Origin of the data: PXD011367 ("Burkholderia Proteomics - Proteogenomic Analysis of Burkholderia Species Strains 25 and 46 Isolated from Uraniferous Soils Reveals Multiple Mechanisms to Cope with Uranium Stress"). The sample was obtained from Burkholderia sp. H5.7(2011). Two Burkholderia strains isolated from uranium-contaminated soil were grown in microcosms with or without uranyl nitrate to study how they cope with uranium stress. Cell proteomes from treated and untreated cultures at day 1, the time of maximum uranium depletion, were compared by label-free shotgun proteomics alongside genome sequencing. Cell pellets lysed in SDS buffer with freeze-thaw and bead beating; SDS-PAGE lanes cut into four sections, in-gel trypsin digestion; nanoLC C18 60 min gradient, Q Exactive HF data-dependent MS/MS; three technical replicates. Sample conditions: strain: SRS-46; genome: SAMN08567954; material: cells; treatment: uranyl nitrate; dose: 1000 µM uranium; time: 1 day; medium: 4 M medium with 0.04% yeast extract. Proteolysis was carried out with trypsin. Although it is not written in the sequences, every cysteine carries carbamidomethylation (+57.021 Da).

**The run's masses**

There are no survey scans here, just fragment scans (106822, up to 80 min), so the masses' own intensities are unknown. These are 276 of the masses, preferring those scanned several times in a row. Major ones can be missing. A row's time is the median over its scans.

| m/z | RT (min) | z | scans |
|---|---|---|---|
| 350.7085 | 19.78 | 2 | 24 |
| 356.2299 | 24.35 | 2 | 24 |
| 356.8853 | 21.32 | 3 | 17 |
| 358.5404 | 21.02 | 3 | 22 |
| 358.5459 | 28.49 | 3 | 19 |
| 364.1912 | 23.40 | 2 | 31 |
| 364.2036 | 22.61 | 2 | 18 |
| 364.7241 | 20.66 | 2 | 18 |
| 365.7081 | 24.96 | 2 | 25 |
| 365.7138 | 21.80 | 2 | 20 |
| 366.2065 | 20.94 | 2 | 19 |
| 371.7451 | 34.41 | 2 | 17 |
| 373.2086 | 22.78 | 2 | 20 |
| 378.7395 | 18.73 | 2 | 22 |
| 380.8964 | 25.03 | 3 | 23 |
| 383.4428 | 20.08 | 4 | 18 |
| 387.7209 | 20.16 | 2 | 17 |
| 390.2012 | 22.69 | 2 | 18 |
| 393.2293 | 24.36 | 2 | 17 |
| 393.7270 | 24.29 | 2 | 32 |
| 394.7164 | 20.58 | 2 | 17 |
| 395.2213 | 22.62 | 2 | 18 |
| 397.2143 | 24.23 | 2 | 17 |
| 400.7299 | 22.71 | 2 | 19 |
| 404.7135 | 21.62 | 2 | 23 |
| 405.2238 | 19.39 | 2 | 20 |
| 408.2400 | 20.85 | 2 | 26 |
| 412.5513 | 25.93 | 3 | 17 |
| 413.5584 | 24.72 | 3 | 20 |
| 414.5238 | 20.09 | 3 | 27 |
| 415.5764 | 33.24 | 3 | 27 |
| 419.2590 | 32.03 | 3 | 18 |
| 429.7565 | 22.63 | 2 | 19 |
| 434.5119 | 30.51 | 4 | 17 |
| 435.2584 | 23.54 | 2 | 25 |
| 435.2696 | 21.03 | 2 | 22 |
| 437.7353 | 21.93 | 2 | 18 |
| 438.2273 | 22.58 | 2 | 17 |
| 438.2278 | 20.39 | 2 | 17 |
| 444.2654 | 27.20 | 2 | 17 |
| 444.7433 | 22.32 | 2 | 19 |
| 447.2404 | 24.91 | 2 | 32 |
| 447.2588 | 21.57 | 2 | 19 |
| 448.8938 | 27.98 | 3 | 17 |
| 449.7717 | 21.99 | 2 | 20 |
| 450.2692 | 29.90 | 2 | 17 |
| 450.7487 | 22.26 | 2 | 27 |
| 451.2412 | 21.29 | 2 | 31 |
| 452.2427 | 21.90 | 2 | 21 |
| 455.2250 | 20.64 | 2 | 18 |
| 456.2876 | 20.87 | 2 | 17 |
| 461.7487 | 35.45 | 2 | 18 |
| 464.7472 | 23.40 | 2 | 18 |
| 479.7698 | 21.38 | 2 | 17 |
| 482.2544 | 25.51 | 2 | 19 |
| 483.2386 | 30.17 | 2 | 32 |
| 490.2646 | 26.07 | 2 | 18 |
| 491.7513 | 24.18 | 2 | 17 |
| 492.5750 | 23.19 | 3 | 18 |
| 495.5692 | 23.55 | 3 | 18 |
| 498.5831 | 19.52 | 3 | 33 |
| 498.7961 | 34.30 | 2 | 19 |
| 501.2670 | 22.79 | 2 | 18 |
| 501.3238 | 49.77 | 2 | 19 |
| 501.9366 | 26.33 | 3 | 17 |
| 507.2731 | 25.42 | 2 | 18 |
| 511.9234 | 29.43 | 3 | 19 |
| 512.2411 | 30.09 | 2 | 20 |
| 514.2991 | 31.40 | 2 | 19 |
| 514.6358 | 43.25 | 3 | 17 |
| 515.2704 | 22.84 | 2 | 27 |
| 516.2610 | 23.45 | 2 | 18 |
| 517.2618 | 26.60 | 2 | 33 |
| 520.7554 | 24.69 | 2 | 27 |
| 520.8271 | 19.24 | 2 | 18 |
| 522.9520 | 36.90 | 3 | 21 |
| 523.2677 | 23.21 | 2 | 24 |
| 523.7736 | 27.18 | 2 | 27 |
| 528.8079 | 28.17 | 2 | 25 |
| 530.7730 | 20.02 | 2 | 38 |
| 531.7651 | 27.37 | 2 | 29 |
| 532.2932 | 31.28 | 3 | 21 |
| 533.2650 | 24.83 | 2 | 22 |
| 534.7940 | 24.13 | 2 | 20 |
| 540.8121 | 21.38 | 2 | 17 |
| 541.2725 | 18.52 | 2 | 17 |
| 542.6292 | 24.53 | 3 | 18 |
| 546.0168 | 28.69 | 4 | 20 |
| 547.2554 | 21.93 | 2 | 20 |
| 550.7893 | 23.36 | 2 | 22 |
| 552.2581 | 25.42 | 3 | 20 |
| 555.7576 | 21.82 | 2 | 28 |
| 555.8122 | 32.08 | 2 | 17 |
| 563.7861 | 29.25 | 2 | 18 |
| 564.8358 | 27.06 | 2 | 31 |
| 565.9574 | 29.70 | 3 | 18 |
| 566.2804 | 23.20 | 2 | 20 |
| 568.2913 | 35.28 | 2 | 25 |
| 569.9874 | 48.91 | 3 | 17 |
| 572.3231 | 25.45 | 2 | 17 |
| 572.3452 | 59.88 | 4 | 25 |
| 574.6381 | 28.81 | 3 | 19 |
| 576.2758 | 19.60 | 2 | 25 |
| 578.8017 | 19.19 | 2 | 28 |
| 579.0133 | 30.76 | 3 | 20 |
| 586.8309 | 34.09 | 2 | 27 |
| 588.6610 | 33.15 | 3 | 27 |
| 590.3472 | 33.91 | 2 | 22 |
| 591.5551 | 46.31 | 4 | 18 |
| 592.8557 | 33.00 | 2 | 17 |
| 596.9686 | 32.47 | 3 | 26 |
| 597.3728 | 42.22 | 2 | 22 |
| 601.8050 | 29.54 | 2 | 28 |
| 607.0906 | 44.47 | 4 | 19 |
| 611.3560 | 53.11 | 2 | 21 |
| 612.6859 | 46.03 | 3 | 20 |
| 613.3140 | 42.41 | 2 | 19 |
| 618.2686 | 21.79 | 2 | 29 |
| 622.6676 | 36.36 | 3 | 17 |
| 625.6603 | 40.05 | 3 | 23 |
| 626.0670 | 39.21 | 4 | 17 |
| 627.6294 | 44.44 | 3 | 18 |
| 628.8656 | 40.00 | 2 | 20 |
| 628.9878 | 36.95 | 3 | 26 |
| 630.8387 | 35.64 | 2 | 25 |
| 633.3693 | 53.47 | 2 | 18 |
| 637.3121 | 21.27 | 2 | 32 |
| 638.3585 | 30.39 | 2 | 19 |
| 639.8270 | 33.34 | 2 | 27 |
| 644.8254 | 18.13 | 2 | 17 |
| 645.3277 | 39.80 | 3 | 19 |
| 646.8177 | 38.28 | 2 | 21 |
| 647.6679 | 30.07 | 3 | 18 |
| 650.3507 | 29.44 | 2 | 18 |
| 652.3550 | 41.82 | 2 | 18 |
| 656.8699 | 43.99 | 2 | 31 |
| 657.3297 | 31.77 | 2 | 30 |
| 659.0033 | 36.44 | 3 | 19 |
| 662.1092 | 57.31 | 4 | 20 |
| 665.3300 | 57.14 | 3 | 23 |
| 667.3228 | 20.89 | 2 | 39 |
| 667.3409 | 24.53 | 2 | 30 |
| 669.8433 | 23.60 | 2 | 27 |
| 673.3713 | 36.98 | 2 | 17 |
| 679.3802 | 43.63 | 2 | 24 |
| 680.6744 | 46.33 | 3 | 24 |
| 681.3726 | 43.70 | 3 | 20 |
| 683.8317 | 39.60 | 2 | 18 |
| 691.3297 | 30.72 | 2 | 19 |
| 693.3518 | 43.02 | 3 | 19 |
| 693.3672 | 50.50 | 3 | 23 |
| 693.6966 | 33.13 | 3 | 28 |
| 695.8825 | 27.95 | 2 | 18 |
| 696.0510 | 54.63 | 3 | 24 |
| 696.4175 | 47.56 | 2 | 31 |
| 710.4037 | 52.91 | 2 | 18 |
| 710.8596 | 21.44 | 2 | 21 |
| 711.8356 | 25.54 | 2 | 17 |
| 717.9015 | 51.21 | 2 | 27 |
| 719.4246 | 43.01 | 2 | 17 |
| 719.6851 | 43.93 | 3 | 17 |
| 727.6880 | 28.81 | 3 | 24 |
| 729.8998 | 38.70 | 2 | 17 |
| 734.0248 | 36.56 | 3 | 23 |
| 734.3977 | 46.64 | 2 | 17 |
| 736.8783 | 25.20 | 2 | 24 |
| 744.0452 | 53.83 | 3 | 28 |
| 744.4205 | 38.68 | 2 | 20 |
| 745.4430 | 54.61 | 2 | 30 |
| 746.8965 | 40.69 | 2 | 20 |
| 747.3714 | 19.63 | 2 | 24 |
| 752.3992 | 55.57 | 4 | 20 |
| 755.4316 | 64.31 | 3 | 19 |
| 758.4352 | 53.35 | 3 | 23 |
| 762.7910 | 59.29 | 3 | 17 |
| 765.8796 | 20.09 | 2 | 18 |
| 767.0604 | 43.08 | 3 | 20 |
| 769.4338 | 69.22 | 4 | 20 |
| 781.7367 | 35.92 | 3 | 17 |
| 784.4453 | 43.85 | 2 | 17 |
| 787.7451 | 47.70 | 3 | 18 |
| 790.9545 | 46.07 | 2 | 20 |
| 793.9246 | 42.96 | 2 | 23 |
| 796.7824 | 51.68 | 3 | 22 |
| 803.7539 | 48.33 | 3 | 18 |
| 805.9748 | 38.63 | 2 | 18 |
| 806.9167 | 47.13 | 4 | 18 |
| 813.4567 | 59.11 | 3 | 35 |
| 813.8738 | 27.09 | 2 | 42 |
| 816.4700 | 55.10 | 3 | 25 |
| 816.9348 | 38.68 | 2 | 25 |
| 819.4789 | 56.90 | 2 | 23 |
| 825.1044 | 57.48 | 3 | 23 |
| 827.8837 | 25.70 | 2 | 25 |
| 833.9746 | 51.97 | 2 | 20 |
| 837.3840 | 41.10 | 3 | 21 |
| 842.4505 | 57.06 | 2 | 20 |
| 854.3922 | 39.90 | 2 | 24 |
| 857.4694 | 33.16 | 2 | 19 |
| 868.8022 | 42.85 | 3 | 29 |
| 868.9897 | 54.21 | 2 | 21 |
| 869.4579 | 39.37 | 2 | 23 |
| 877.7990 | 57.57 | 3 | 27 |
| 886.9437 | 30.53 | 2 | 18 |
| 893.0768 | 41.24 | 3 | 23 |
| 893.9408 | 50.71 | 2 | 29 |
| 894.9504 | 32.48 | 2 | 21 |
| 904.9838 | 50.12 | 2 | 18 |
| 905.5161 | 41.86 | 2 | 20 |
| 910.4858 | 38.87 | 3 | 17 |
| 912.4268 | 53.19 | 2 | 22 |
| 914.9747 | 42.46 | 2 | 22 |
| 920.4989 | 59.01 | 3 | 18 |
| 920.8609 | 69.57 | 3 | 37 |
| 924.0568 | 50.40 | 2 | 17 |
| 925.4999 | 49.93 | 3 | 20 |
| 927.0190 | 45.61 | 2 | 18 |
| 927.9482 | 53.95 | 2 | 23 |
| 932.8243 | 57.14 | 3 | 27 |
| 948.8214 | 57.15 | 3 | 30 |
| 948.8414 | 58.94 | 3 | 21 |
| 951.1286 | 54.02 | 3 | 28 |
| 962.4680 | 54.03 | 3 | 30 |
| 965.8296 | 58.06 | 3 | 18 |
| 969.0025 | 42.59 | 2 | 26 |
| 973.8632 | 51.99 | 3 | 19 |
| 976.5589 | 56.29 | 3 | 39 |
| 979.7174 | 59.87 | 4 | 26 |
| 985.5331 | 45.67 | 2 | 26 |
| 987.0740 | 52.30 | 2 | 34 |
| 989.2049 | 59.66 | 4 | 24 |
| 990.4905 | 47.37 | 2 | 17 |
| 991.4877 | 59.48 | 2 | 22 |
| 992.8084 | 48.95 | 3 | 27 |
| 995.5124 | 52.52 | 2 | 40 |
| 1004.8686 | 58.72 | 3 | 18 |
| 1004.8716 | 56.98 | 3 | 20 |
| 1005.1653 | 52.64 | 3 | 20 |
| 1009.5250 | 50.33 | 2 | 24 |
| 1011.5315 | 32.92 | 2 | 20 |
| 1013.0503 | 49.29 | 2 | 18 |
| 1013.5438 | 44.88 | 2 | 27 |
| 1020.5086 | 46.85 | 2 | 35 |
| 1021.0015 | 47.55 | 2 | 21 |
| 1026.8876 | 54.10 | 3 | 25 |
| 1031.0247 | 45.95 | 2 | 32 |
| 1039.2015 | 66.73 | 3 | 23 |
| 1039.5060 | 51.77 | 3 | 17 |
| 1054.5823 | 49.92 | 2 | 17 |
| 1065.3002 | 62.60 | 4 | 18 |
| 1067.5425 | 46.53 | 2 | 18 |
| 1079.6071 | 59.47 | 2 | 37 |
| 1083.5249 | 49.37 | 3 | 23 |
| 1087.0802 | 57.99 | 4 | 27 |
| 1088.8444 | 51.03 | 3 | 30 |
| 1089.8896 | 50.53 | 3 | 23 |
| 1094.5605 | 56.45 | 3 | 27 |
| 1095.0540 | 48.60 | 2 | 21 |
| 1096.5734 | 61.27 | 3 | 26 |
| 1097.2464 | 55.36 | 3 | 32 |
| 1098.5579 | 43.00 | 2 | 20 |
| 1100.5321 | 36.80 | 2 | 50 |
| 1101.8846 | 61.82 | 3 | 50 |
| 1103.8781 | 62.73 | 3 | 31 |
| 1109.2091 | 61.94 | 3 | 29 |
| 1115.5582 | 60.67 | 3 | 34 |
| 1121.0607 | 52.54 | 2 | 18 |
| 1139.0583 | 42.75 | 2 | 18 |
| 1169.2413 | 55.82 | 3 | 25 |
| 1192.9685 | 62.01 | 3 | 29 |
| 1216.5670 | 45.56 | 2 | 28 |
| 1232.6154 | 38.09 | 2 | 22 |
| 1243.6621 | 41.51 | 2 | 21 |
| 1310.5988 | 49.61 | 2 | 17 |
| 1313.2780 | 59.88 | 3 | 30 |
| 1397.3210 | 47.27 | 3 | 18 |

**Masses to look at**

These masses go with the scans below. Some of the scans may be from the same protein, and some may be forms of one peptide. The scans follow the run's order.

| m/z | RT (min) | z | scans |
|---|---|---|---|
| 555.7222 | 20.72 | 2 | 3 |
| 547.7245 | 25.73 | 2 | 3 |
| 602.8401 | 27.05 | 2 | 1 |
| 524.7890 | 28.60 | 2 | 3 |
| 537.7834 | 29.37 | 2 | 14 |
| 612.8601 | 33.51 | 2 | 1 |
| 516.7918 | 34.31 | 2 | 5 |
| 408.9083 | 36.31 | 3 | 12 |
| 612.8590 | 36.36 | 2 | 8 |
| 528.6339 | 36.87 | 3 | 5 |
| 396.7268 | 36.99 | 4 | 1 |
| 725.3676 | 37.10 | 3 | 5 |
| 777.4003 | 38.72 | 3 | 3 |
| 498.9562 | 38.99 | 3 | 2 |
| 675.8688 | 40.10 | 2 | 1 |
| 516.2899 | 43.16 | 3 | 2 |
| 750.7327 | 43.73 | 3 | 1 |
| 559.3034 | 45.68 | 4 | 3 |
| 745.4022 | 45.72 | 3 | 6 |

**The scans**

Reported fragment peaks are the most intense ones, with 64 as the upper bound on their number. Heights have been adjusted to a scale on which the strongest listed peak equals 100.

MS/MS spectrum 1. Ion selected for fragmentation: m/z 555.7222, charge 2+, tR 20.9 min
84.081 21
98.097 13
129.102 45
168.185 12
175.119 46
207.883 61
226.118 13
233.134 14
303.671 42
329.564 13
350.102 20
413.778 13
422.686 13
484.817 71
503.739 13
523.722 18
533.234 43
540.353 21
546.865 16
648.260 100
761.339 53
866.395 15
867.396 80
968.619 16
Potential peptides:
#1 SDM[+15.9949]LDENDR (firm)
From: DNA-directed RNA polymerase subunit beta' (rpoC, A0A2S8I1R0, Burkholderia cepacia)
Annotated peaks: 175.119: y1, 350.102: b3, 523.722: precursor-CH4SO(2+), 533.234: y4, 648.260: y5, 761.339: y6

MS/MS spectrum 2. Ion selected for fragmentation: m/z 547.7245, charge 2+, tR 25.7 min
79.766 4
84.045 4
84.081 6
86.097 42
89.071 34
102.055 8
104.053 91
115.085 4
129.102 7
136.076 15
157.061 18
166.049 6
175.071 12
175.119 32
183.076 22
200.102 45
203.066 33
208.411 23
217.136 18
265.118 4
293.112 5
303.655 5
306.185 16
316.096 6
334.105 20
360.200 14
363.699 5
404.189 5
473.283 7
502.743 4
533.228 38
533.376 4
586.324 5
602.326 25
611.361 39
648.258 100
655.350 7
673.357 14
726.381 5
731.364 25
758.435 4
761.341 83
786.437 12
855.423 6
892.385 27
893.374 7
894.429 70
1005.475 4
Compared with scan 1, this peptide measures about 16.00 Da lighter. The peaks in common include that scan's y1, y4, y5 and y6. Shifted by that mass: scan 1's b3 to 334.105.
Potential peptides:
#1 SDMLDENDR (firm)
From: DNA-directed RNA polymerase subunit beta' (rpoC, A0A2S8I1R0, Burkholderia cepacia)
Annotated peaks: 84.045: imm E-H2O, 86.097: imm L/I, 102.055: imm E, 104.053: imm M, 175.071: a2, 175.119: y1, 203.066: b2, 316.096: b3-H2O, 334.105: b3, 404.189: y3, 533.228: y4, 648.258: y5, 761.341: y6, 892.385: y7
Looks chimeric with: AQYEEIANR, charge 2, m/z 547.27; its peaks: 200.102: b2, 360.200: y3, 473.283: y4, 602.326: y5, 731.364: y6, 894.429: y7

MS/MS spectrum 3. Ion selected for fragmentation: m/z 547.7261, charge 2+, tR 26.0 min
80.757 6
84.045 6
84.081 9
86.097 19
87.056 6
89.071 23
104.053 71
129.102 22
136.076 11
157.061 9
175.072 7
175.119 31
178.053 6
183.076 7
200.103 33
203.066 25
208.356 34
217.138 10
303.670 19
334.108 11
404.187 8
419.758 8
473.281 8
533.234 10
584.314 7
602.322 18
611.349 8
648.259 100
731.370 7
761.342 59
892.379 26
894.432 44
The same precursor as scan 2 and at about the same time. The peaks in common include that scan's b2, b3, y1, y3, y4, y5, y6 and y7.
Potential peptides:
#1 SDMLDENDR (firm)
From: DNA-directed RNA polymerase subunit beta' (rpoC, A0A2S8I1R0, Burkholderia cepacia)
Annotated peaks: 84.045: imm E-H2O, 86.097: imm L/I, 87.056: imm N, 104.053: imm M, 175.072: a2, 175.119: y1, 203.066: b2, 334.108: b3, 404.187: y3, 533.234: y4, 648.259: y5, 761.342: y6, 892.379: y7
Looks chimeric with: AQYEEIANR, charge 2, m/z 547.27; its peaks: 200.103: b2, 473.281: y4, 602.322: y5, 731.370: y6, 894.432: y7

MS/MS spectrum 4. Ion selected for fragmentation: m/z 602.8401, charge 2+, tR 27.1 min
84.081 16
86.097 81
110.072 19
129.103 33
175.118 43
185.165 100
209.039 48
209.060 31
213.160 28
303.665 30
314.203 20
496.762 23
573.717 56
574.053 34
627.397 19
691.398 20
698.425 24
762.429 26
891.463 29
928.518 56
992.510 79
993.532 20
Potential peptides:
#1 VLTEAAIM[+15.9949]GKR (firm)
From: DNA-directed RNA polymerase subunit beta' (rpoC, A0A2S8I1R0, Burkholderia cepacia)
Annotated peaks: 84.081: imm K-NH3, 86.097: imm L/I, 175.118: y1, 185.165: a2, 213.160: b2, 314.203: b3, 496.762: y9(2+), 691.398: y6, 698.425: y7-CH4SO, 762.429: y7, 891.463: y8, 928.518: y9-CH4SO, 992.510: y9

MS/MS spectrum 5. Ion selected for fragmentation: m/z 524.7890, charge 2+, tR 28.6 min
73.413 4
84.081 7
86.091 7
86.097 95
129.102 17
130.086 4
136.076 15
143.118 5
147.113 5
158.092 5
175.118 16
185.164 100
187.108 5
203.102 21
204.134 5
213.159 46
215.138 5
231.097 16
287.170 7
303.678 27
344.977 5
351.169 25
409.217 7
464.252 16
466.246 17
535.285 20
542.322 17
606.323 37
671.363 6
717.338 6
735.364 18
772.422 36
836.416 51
Compared with scan 4, the neutral mass is about 156.10 Da lighter. Recurring here: scan 4's b2. Moved by the same mass: scan 4's y6 to 535.285 (y5 here), y7 to 606.323 (y6 here), y8 to 735.364 (y7 here), y9 to 836.416 (y8 here).
Potential peptides:
#1 VLTEAAIM[+15.9949]GK (firm)
From: DNA-directed RNA polymerase subunit beta' (rpoC, A0A2S8I1R0, Burkholderia cepacia)
Annotated peaks: 84.081: imm K-NH3, 86.097: imm L/I, 129.102: y1-H2O, 130.086: y1-NH3, 147.113: y1, 185.164: a2, 187.108: y2-NH3, 203.102: internal-TE-CO, 204.134: y2, 213.159: b2, 215.138: internal-LT, 231.097: internal-TE, 287.170: y3-CH4SO, 351.169: y3, 464.252: y4, 466.246: y9-H2O(2+), 535.285: y5, 606.323: y6, 735.364: y7, 772.422: y8-CH4SO, 836.416: y8

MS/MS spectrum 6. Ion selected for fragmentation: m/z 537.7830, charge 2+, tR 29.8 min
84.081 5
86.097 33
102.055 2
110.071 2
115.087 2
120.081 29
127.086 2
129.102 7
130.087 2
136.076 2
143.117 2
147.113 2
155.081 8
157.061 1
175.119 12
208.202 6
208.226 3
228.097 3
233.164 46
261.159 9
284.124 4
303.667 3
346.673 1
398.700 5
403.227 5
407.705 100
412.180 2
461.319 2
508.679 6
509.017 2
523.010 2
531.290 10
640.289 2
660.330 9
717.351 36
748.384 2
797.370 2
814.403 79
Potential peptides:
#1 FIPGEQVER (firm)
From: DNA-directed RNA polymerase subunit beta' (rpoC, A0A2S8I1R0, Burkholderia cepacia)
Annotated peaks: 86.097: imm L/I, 102.055: imm E, 120.081: imm F, 127.086: internal-PG-CO, 155.081: internal-PG, 175.119: y1, 233.164: a2, 261.159: b2, 284.124: internal-PGE, 398.700: y7-H2O(2+), 403.227: y3, 407.705: y7(2+), 412.180: internal-PGEQ, 531.290: y4, 640.289: internal-PGEQVE, 660.330: y5, 717.351: y6, 797.370: y7-NH3, 814.403: y7

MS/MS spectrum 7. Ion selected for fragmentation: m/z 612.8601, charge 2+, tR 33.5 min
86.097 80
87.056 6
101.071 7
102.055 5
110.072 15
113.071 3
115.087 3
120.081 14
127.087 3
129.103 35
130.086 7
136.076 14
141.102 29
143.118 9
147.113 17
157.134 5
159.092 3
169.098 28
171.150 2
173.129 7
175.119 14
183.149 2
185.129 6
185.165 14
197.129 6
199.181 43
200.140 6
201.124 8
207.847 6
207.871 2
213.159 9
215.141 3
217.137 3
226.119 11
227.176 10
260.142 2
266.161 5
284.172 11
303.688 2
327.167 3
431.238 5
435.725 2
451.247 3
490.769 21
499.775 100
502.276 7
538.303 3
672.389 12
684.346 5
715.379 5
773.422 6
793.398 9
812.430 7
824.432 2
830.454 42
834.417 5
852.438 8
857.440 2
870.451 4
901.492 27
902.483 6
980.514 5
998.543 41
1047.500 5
Potential peptides:
#1 LIPAGTGLAFHK (firm)
From: DNA-directed RNA polymerase subunit beta' (rpoC, A0A2S8I1R0, Burkholderia cepacia)
Annotated peaks: 86.097: imm L/I, 110.072: imm H, 120.081: imm F, 129.103: y1-H2O, 130.086: y1-NH3, 141.102: internal-PA-CO, 147.113: y1, 157.134: internal-LA-CO, 169.098: internal-PA, 185.129: internal-LA, 199.181: a2, 226.119: internal-PAG, 227.176: b2, 266.161: y2-H2O, 284.172: y2, 327.167: internal-PAGT, 431.238: y3, 451.247: y9(2+), 490.769: y10-H2O(2+), 499.775: y10(2+), 502.276: y4, 672.389: y6, 773.422: y7, 830.454: y8, 901.492: y9, 998.543: y10

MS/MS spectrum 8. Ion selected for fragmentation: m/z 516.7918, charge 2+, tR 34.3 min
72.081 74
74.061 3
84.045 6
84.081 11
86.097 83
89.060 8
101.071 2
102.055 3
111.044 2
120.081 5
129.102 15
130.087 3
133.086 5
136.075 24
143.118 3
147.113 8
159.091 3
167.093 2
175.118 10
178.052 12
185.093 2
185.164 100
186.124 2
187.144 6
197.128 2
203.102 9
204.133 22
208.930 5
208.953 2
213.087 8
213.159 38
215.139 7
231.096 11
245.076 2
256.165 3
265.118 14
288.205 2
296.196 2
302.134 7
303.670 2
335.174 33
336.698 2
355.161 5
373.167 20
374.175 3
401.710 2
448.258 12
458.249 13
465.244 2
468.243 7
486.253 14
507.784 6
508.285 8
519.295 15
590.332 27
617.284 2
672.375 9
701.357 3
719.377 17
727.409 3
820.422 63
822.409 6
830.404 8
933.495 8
Compared with scan 5, this peptide measures about 15.99 Da lighter. The peaks in common include that scan's b2, y1 and y2. Shifted by that mass: that scan's y3 to 335.174, y4 to 448.258, y5 to 519.295, y6 to 590.332, y7 to 719.377.
Potential peptides:
#1 VLTEAAIMGK (firm)
From: DNA-directed RNA polymerase subunit beta' (rpoC, A0A2S8I1R0, Burkholderia cepacia)
Annotated peaks: 72.081: imm V, 74.061: imm T, 84.045: imm E-H2O, 84.081: imm K-NH3, 86.097: imm L/I, 102.055: imm E, 129.102: y1-H2O, 130.087: y1-NH3, 147.113: y1, 185.164: a2, 186.124: y2-H2O, 187.144: internal-LT-CO, 197.128: internal-LT-H2O, 203.102: internal-TE-CO, 204.133: y2, 213.087: internal-TE-H2O, 213.159: b2, 215.139: internal-LT, 231.096: internal-TE, 256.165: internal-AAI, 296.196: b3-H2O, 302.134: internal-TEA, 335.174: y3, 401.710: y8-H2O(2+), 448.258: y4, 458.249: y9-H2O(2+), 507.784: precursor-H2O(2+), 519.295: y5, 590.332: y6, 701.357: y7-H2O, 719.377: y7, 820.422: y8

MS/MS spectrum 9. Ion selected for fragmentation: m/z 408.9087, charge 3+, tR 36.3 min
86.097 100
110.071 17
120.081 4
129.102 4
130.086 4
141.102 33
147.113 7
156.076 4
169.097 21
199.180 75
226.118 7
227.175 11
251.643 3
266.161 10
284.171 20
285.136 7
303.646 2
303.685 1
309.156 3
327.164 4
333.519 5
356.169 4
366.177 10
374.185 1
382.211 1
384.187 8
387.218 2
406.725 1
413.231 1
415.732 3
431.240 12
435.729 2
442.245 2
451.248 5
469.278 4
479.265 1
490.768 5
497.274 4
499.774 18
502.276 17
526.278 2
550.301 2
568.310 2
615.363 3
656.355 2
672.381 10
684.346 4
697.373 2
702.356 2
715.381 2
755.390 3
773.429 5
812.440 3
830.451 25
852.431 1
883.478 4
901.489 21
Same neutral mass as scan 7, at another charge, but 3 min later. Shared peaks include that scan's y3, y4, y6, y7, y8, y9, y9(2+) and y10(2+).
Potential peptides:
#1 LIPAGTGLAFHK (firm)
From: DNA-directed RNA polymerase subunit beta' (rpoC, A0A2S8I1R0, Burkholderia cepacia)
Annotated peaks: 86.097: imm L/I, 110.071: imm H, 120.081: imm F, 129.102: y1-H2O, 130.086: y1-NH3, 141.102: internal-PA-CO, 147.113: y1, 169.097: internal-PA, 199.180: a2, 226.118: internal-PAG, 227.175: b2, 251.643: y4(2+), 266.161: y2-H2O, 284.171: y2, 285.136: internal-FH, 327.164: internal-PAGT, 333.519: y10(3+), 356.169: internal-AFH, 384.187: internal-PAGTG, 387.218: y7(2+), 406.725: y8-H2O(2+), 413.231: y3-H2O, 415.732: y8(2+), 431.240: y3, 442.245: y9-H2O(2+), 451.248: y9(2+), 490.768: y10-H2O(2+), 497.274: internal-PAGTGL, 499.774: y10(2+), 502.276: y4, 615.363: y5, 672.381: y6, 773.429: y7, 812.440: y8-H2O, 830.451: y8, 883.478: y9-H2O, 901.489: y9

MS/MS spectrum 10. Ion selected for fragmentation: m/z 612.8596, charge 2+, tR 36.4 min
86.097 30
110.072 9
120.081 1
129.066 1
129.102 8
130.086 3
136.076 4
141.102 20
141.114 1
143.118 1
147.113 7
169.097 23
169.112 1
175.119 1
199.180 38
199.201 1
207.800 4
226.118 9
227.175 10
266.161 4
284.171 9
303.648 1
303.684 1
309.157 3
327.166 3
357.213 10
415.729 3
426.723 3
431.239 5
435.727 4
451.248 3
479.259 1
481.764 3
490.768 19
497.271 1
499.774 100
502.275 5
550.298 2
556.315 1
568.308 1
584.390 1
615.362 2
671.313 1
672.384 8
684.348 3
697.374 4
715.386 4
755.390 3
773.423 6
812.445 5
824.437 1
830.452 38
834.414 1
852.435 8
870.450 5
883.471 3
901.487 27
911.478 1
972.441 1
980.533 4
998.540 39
Same neutral mass as scan 9, at another charge and at about the same time. Shared peaks include that scan's y5, y6, y7, y8, y8(2+), y9, y9(2+) and y10(2+).
Potential peptides:
#1 LIPAGTGLAFHK (firm)
From: DNA-directed RNA polymerase subunit beta' (rpoC, A0A2S8I1R0, Burkholderia cepacia)
Annotated peaks: 86.097: imm L/I, 110.072: imm H, 120.081: imm F, 129.066: internal-AG, 129.102: y1-H2O, 130.086: y1-NH3, 141.102: internal-PA-CO, 147.113: y1, 169.097: internal-PA, 199.180: a2, 226.118: internal-PAG, 227.175: b2, 266.161: y2-H2O, 284.171: y2, 327.166: internal-PAGT, 415.729: y8(2+), 431.239: y3, 451.248: y9(2+), 490.768: y10-H2O(2+), 497.271: internal-PAGTGL, 499.774: y10(2+), 502.275: y4, 556.315: y11(2+), 615.362: y5, 672.384: y6, 773.423: y7, 812.445: y8-H2O, 830.452: y8, 883.471: y9-H2O, 901.487: y9, 980.533: y10-H2O, 998.540: y10

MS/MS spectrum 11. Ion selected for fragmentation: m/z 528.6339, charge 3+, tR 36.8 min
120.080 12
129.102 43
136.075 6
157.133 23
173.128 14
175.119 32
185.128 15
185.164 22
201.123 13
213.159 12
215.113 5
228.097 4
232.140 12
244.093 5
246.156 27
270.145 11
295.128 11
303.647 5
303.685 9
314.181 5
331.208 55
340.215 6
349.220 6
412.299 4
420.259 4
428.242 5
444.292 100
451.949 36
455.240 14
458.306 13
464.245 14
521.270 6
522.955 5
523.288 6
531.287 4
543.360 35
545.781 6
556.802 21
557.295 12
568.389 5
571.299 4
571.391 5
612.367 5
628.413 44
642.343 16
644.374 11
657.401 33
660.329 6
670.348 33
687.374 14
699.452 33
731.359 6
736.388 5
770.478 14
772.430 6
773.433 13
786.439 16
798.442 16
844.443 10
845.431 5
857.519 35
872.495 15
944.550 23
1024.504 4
Potential peptides:
#1 DDLRGLKENVIVGR (firm)
From: DNA-directed RNA polymerase subunit beta' (rpoC, A0A2S8I1R0, Burkholderia cepacia)
Annotated peaks: 175.119: y1, 215.113: y2-NH3, 232.140: y2, 314.181: y3-NH3, 331.208: y3, 444.292: y4, 451.949: y12(3+), 455.240: b8-H2O(2+), 464.245: b8(2+), 521.270: b9(2+), 522.955: precursor-NH3(3+), 523.288: precursor-NH3(3+) 13C, 543.360: y5, 612.367: y11-NH3(2+), 657.401: y6, 670.348: b6, 786.439: y7, 798.442: b7, 1024.504: b9-NH3

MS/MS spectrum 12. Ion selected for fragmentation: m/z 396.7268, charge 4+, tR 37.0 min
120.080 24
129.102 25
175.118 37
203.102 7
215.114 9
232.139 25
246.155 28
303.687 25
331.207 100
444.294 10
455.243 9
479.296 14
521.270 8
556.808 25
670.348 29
The same neutral mass as scan 11, at another charge and at about the same time. The peaks in common include that scan's b6, b9(2+), y1, y2, y3 and y4.
Potential peptides:
#1 DDLRGLKENVIVGR (good)
From: DNA-directed RNA polymerase subunit beta' (rpoC, A0A2S8I1R0, Burkholderia cepacia)
Annotated peaks: 175.118: y1, 215.114: y2-NH3, 232.139: y2, 331.207: y3, 444.294: y4, 455.243: b8-H2O(2+), 521.270: b9(2+), 670.348: b6

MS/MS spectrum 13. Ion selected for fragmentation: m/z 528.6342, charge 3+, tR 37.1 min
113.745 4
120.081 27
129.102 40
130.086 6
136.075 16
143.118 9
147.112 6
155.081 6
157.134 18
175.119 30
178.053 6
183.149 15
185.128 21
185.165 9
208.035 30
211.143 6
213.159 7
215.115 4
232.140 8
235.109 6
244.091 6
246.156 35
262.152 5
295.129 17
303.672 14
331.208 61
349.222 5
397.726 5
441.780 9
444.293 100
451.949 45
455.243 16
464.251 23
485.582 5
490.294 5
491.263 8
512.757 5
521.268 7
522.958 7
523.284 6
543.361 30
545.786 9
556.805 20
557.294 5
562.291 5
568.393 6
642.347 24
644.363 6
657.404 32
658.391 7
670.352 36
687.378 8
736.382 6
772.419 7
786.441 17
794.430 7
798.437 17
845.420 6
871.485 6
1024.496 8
The same precursor as scan 11 and at about the same time. The peaks in common include that scan's y1, y2, y3, y4, y5, y6, y7 and y12(3+).
Potential peptides:
#1 DDLRGLKENVIVGR (firm)
From: DNA-directed RNA polymerase subunit beta' (rpoC, A0A2S8I1R0, Burkholderia cepacia)
Annotated peaks: 175.119: y1, 185.165: internal-VI-CO, 213.159: internal-VI, 215.115: y2-NH3, 232.140: y2, 244.091: internal-EN, 331.208: y3, 444.293: y4, 451.949: y12(3+), 455.243: b8-H2O(2+), 464.251: b8(2+), 490.294: y13(3+), 512.757: b9-NH3(2+), 521.268: b9(2+), 522.958: precursor-NH3(3+), 543.361: y5, 562.291: b10-NH3(2+), 657.404: y6, 670.352: b6, 786.441: y7, 798.437: b7, 1024.496: b9-NH3

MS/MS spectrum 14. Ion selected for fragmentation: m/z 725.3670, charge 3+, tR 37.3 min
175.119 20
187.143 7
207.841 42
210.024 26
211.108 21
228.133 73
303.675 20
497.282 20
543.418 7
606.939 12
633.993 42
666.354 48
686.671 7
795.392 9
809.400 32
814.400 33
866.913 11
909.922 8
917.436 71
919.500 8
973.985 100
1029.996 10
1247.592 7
Potential peptides:
#1 VQITDNGDTRFIPGEQVER (good)
From: DNA-directed RNA polymerase subunit beta' (rpoC, A0A2S8I1R0, Burkholderia cepacia)
Annotated peaks: 175.119: y1, 211.108: b2-NH3, 228.133: b2, 666.354: y11(2+), 809.400: y14(2+), 814.400: y7, 866.913: y15(2+), 917.436: y16(2+), 973.985: y17(2+), 1247.592: b11

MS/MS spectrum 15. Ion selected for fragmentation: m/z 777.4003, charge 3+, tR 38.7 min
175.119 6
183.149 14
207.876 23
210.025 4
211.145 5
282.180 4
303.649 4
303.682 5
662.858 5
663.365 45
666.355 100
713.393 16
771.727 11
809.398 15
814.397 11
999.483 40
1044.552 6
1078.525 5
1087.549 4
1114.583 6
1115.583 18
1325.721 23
Compared with scan 14, the neutral mass is about 156.10 Da heavier. Recurring here: that scan's y1, y7, y11(2+) and y14(2+).
Potential peptides:
#1 RVQITDNGDTRFIPGEQVER (good)
From: DNA-directed RNA polymerase subunit beta' (rpoC, A0A2S8I1R0, Burkholderia cepacia)
Annotated peaks: 175.119: y1, 183.149: internal-IP-CO, 211.145: internal-IP, 666.355: y11(2+), 713.393: b6, 771.727: precursor-NH3(3+), 809.398: y14(2+), 814.397: y7, 999.483: b9, 1078.525: b19(2+), 1087.549: y19(2+)

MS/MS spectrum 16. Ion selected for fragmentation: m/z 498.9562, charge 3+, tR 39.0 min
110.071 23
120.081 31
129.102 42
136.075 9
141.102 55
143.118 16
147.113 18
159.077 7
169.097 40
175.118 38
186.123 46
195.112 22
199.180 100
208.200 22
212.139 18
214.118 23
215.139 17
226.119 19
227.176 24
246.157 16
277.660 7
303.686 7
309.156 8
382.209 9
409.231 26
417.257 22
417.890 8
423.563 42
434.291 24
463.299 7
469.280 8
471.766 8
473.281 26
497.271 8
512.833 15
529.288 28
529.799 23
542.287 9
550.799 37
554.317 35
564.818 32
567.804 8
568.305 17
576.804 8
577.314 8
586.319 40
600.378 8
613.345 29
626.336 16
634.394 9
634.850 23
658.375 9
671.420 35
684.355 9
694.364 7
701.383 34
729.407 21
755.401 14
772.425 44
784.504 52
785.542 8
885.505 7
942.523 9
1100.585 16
Compared with scan 7, this peptide measures about 270.14 Da heavier. Shared peaks include scan 7's b2. Moved by the same mass: that scan's y1 to 417.257 (y3 here), y2 to 554.317 (y4 here), y3 to 701.383 (y5 here), y4 to 772.425 (y6 here), y6 to 942.523 (y8 here).
Potential peptides:
#1 LIPAGTGLAFHK[+43.0058]AR (good)
From: DNA-directed RNA polymerase subunit beta' (rpoC, A0A2S8I1R0, Burkholderia cepacia)
Annotated peaks: 110.071: imm H, 120.081: imm F, 141.102: internal-PA-CO, 159.077: internal-GT, 169.097: internal-PA, 175.118: y1, 199.180: a2, 226.119: internal-PAG, 227.176: b2, 246.157: y2, 277.660: y4(2+), 417.257: y3, 423.563: y12(3+), 471.766: y8(2+), 497.271: internal-PAGTGL, 542.287: y10-NH3(2+), 550.799: y10(2+), 554.317: y4, 577.314: y11-H2O(2+), 586.319: y11(2+), 626.336: y12-NH3(2+), 634.850: y12(2+), 684.355: y5-NH3, 701.383: y5, 755.401: y6-NH3, 772.425: y6, 885.505: y7, 942.523: y8, 1100.585: y10

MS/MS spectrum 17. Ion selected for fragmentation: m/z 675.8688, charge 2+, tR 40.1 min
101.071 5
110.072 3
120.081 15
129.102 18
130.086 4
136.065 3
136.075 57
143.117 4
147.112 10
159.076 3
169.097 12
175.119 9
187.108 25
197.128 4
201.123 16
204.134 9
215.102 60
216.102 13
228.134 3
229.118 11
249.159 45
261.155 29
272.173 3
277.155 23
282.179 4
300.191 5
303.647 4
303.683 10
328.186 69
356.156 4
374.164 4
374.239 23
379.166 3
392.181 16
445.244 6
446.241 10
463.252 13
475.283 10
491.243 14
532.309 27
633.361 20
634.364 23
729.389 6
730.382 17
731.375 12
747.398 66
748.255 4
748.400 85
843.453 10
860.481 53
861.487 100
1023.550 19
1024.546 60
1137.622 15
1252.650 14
Potential peptides:
#1 VDLYINTGTLGGK (firm)
From: Uncharacterized protein (WJ35_21705, A0A1B4LKH5, Burkholderia ubonensis)
Annotated peaks: 129.102: y1-H2O, 130.086: y1-NH3, 136.075: imm Y, 147.112: y1, 159.076: internal-TG, 187.108: a2, 201.123: internal-DL-CO, 204.134: y2, 215.102: b2, 228.134: internal-IN, 229.118: internal-DL, 249.159: internal-LY-CO, 261.155: y3, 277.155: internal-LY, 300.191: a3, 328.186: b3, 374.164: internal-NTGT, 374.239: y4, 392.181: internal-DLY, 475.283: y5, 532.309: y6, 633.361: y7, 729.389: y8-H2O, 747.398: y8, 843.453: y9-NH3, 860.481: y9, 1023.550: y10

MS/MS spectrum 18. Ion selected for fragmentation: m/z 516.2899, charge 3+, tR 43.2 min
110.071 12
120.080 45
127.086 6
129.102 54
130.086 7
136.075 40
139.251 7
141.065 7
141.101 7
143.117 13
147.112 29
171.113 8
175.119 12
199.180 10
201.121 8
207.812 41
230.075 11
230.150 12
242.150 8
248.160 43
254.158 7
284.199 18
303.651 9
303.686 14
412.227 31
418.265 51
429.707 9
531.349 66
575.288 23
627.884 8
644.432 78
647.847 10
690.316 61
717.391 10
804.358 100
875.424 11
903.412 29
Potential peptides:
#1 RPASYDNVLLGITK (firm)
From: DNA-directed RNA polymerase subunit beta' (rpoC, A0A2S8I1R0, Burkholderia cepacia)
Annotated peaks: 129.102: y1-H2O, 130.086: y1-NH3, 136.075: imm Y, 143.117: internal-LG-CO, 147.112: y1, 171.113: internal-LG, 201.121: y4-NH3(2+), 230.075: internal-DN, 230.150: y2-H2O, 248.160: y2, 254.158: b2, 412.227: b4, 418.265: y4, 531.349: y5, 575.288: b5, 644.432: y6, 690.316: b6, 804.358: b7, 903.412: b8

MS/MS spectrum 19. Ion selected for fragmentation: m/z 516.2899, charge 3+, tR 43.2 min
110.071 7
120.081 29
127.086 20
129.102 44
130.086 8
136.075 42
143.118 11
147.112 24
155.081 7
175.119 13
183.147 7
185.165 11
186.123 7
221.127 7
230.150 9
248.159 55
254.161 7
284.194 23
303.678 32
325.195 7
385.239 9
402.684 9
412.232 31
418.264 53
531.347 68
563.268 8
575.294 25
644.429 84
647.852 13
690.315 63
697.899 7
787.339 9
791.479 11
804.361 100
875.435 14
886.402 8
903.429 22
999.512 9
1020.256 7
The same precursor as scan 18 and at about the same time. Shared peaks include scan 18's b6, b7, b8, y1, y2, y4, y5 and y6.
Potential peptides:
#1 RPASYDNVLLGITK (firm)
From: DNA-directed RNA polymerase subunit beta' (rpoC, A0A2S8I1R0, Burkholderia cepacia)
Annotated peaks: 129.102: y1-H2O, 130.086: y1-NH3, 136.075: imm Y, 147.112: y1, 230.150: y2-H2O, 248.159: y2, 254.161: b2, 284.194: internal-LLG, 325.195: b3, 402.684: b7(2+), 412.232: b4, 418.264: y4, 531.347: y5, 575.294: b5, 644.429: y6, 690.315: b6, 787.339: b7-NH3, 804.361: b7, 875.435: a8, 886.402: b8-NH3, 903.429: b8

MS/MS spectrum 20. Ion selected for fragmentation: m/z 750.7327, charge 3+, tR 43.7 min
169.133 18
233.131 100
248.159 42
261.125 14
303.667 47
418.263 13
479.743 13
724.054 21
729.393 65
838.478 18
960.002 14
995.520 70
Potential peptides:
#1 M[+15.9949]IAEDKRPASYDNVLLGITK (tentative)
From: DNA-directed RNA polymerase subunit beta' (rpoC, A0A2S8I1R0, Burkholderia cepacia), if the peptide is right
Annotated peaks: 233.131: a2, 248.159: y2, 261.125: b2, 418.263: y4, 729.393: precursor-CH4SO(3+), 960.002: y17(2+), 995.520: y18(2+)

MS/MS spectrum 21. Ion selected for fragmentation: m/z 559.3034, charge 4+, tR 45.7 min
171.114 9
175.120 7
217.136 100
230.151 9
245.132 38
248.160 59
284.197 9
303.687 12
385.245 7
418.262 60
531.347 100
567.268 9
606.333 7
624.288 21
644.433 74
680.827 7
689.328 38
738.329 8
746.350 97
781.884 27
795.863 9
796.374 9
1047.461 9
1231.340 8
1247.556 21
Relative to scan 18, this peptide measures about 687.34 Da heavier. Recurring here: scan 18's y2, y4, y5 and y6.
Potential peptides:
#1 MIAEDKRPASYDNVLLGITK (good)
From: DNA-directed RNA polymerase subunit beta' (rpoC, A0A2S8I1R0, Burkholderia cepacia)
Annotated peaks: 171.114: internal-LG, 217.136: a2, 230.151: y2-H2O, 245.132: b2, 248.160: y2, 284.197: internal-LLG, 385.245: internal-LGIT, 418.262: y4, 531.347: y5, 644.433: y6, 680.827: b12-NH3(2+), 689.328: b12(2+), 746.350: b13(2+)

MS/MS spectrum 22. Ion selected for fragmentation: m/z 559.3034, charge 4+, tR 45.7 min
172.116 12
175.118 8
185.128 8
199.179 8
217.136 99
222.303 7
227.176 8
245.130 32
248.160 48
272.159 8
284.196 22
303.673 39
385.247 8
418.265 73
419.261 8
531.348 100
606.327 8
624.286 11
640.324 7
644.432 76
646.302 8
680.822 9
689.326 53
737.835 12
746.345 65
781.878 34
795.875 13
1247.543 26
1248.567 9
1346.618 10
Same precursor as scan 21 and at about the same time. Shared peaks include scan 21's b2, b12(2+), b13(2+), y2, y4, y5 and y6.
Potential peptides:
#1 MIAEDKRPASYDNVLLGITK (good)
From: DNA-directed RNA polymerase subunit beta' (rpoC, A0A2S8I1R0, Burkholderia cepacia)
Annotated peaks: 185.128: internal-IA, 199.179: internal-LL-CO, 217.136: a2, 227.176: internal-LL, 245.130: b2, 248.160: y2, 272.159: internal-GIT, 284.196: internal-LLG, 418.265: y4, 531.348: y5, 644.432: y6, 689.326: b12(2+), 737.835: b13-NH3(2+), 746.345: b13(2+), 795.875: b14(2+)

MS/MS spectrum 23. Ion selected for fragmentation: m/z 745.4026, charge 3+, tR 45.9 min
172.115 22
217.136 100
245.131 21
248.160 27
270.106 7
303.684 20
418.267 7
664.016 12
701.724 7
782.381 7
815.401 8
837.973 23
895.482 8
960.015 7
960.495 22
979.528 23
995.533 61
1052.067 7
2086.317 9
Same neutral mass as scan 21, in a different charge state and at about the same time. Recurring here: scan 21's b2, y2 and y4.
Potential peptides:
#1 MIAEDKRPASYDNVLLGITK (good)
From: DNA-directed RNA polymerase subunit beta' (rpoC, A0A2S8I1R0, Burkholderia cepacia)
Annotated peaks: 217.136: a2, 245.131: b2, 248.160: y2, 418.267: y4, 837.973: y15(2+), 895.482: y16(2+), 960.015: y17(2+), 995.533: y18(2+), 1052.067: y19(2+)

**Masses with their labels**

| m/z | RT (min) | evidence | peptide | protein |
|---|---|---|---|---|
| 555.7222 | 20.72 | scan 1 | SDM[+15.9949]LDENDR | rpoC |
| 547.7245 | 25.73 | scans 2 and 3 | SDMLDENDR | rpoC |
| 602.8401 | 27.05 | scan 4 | VLTEAAIM[+15.9949]GKR | rpoC |
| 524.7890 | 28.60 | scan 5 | VLTEAAIM[+15.9949]GK | rpoC |
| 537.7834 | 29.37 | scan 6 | FIPGEQVER | rpoC |
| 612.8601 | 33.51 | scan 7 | LIPAGTGLAFHK | rpoC |
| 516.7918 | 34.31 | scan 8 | VLTEAAIMGK | rpoC |
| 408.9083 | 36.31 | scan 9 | LIPAGTGLAFHK | rpoC |
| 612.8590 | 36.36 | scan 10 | LIPAGTGLAFHK | rpoC |
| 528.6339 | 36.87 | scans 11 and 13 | DDLRGLKENVIVGR | rpoC |
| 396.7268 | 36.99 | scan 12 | DDLRGLKENVIVGR | rpoC |
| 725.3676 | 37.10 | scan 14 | VQITDNGDTRFIPGEQVER | rpoC |
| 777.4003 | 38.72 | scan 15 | RVQITDNGDTRFIPGEQVER | rpoC |
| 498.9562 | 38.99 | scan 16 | LIPAGTGLAFHK[+43.0058]AR | rpoC |
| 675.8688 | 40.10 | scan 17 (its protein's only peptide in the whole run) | VDLYINTGTLGGK | Uncharacterized protein (A0A1B4LKH5) (rests on one peptide) |
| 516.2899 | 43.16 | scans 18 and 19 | RPASYDNVLLGITK | rpoC |
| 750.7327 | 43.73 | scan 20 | M[+15.9949]IAEDKRPASYDNVLLGITK (uncertain) | rpoC, if the peptide is right |
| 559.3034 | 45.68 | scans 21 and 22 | MIAEDKRPASYDNVLLGITK | rpoC |
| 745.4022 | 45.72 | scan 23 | MIAEDKRPASYDNVLLGITK | rpoC |

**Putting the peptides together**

- Scans 1, 2, 3, 4, 5, 6, 7, 8, 9, 10, 11, 12, 13, 14, 15, 16, 18, 19, 21, 22 and 23: 11 peptides of DNA-directed RNA polymerase subunit beta' (rpoC, A0A2S8I1R0, Burkholderia cepacia). These scans cover residues 1269-1317 and 1337-1375 of its 1415 residues. Scan 20 may belong here too.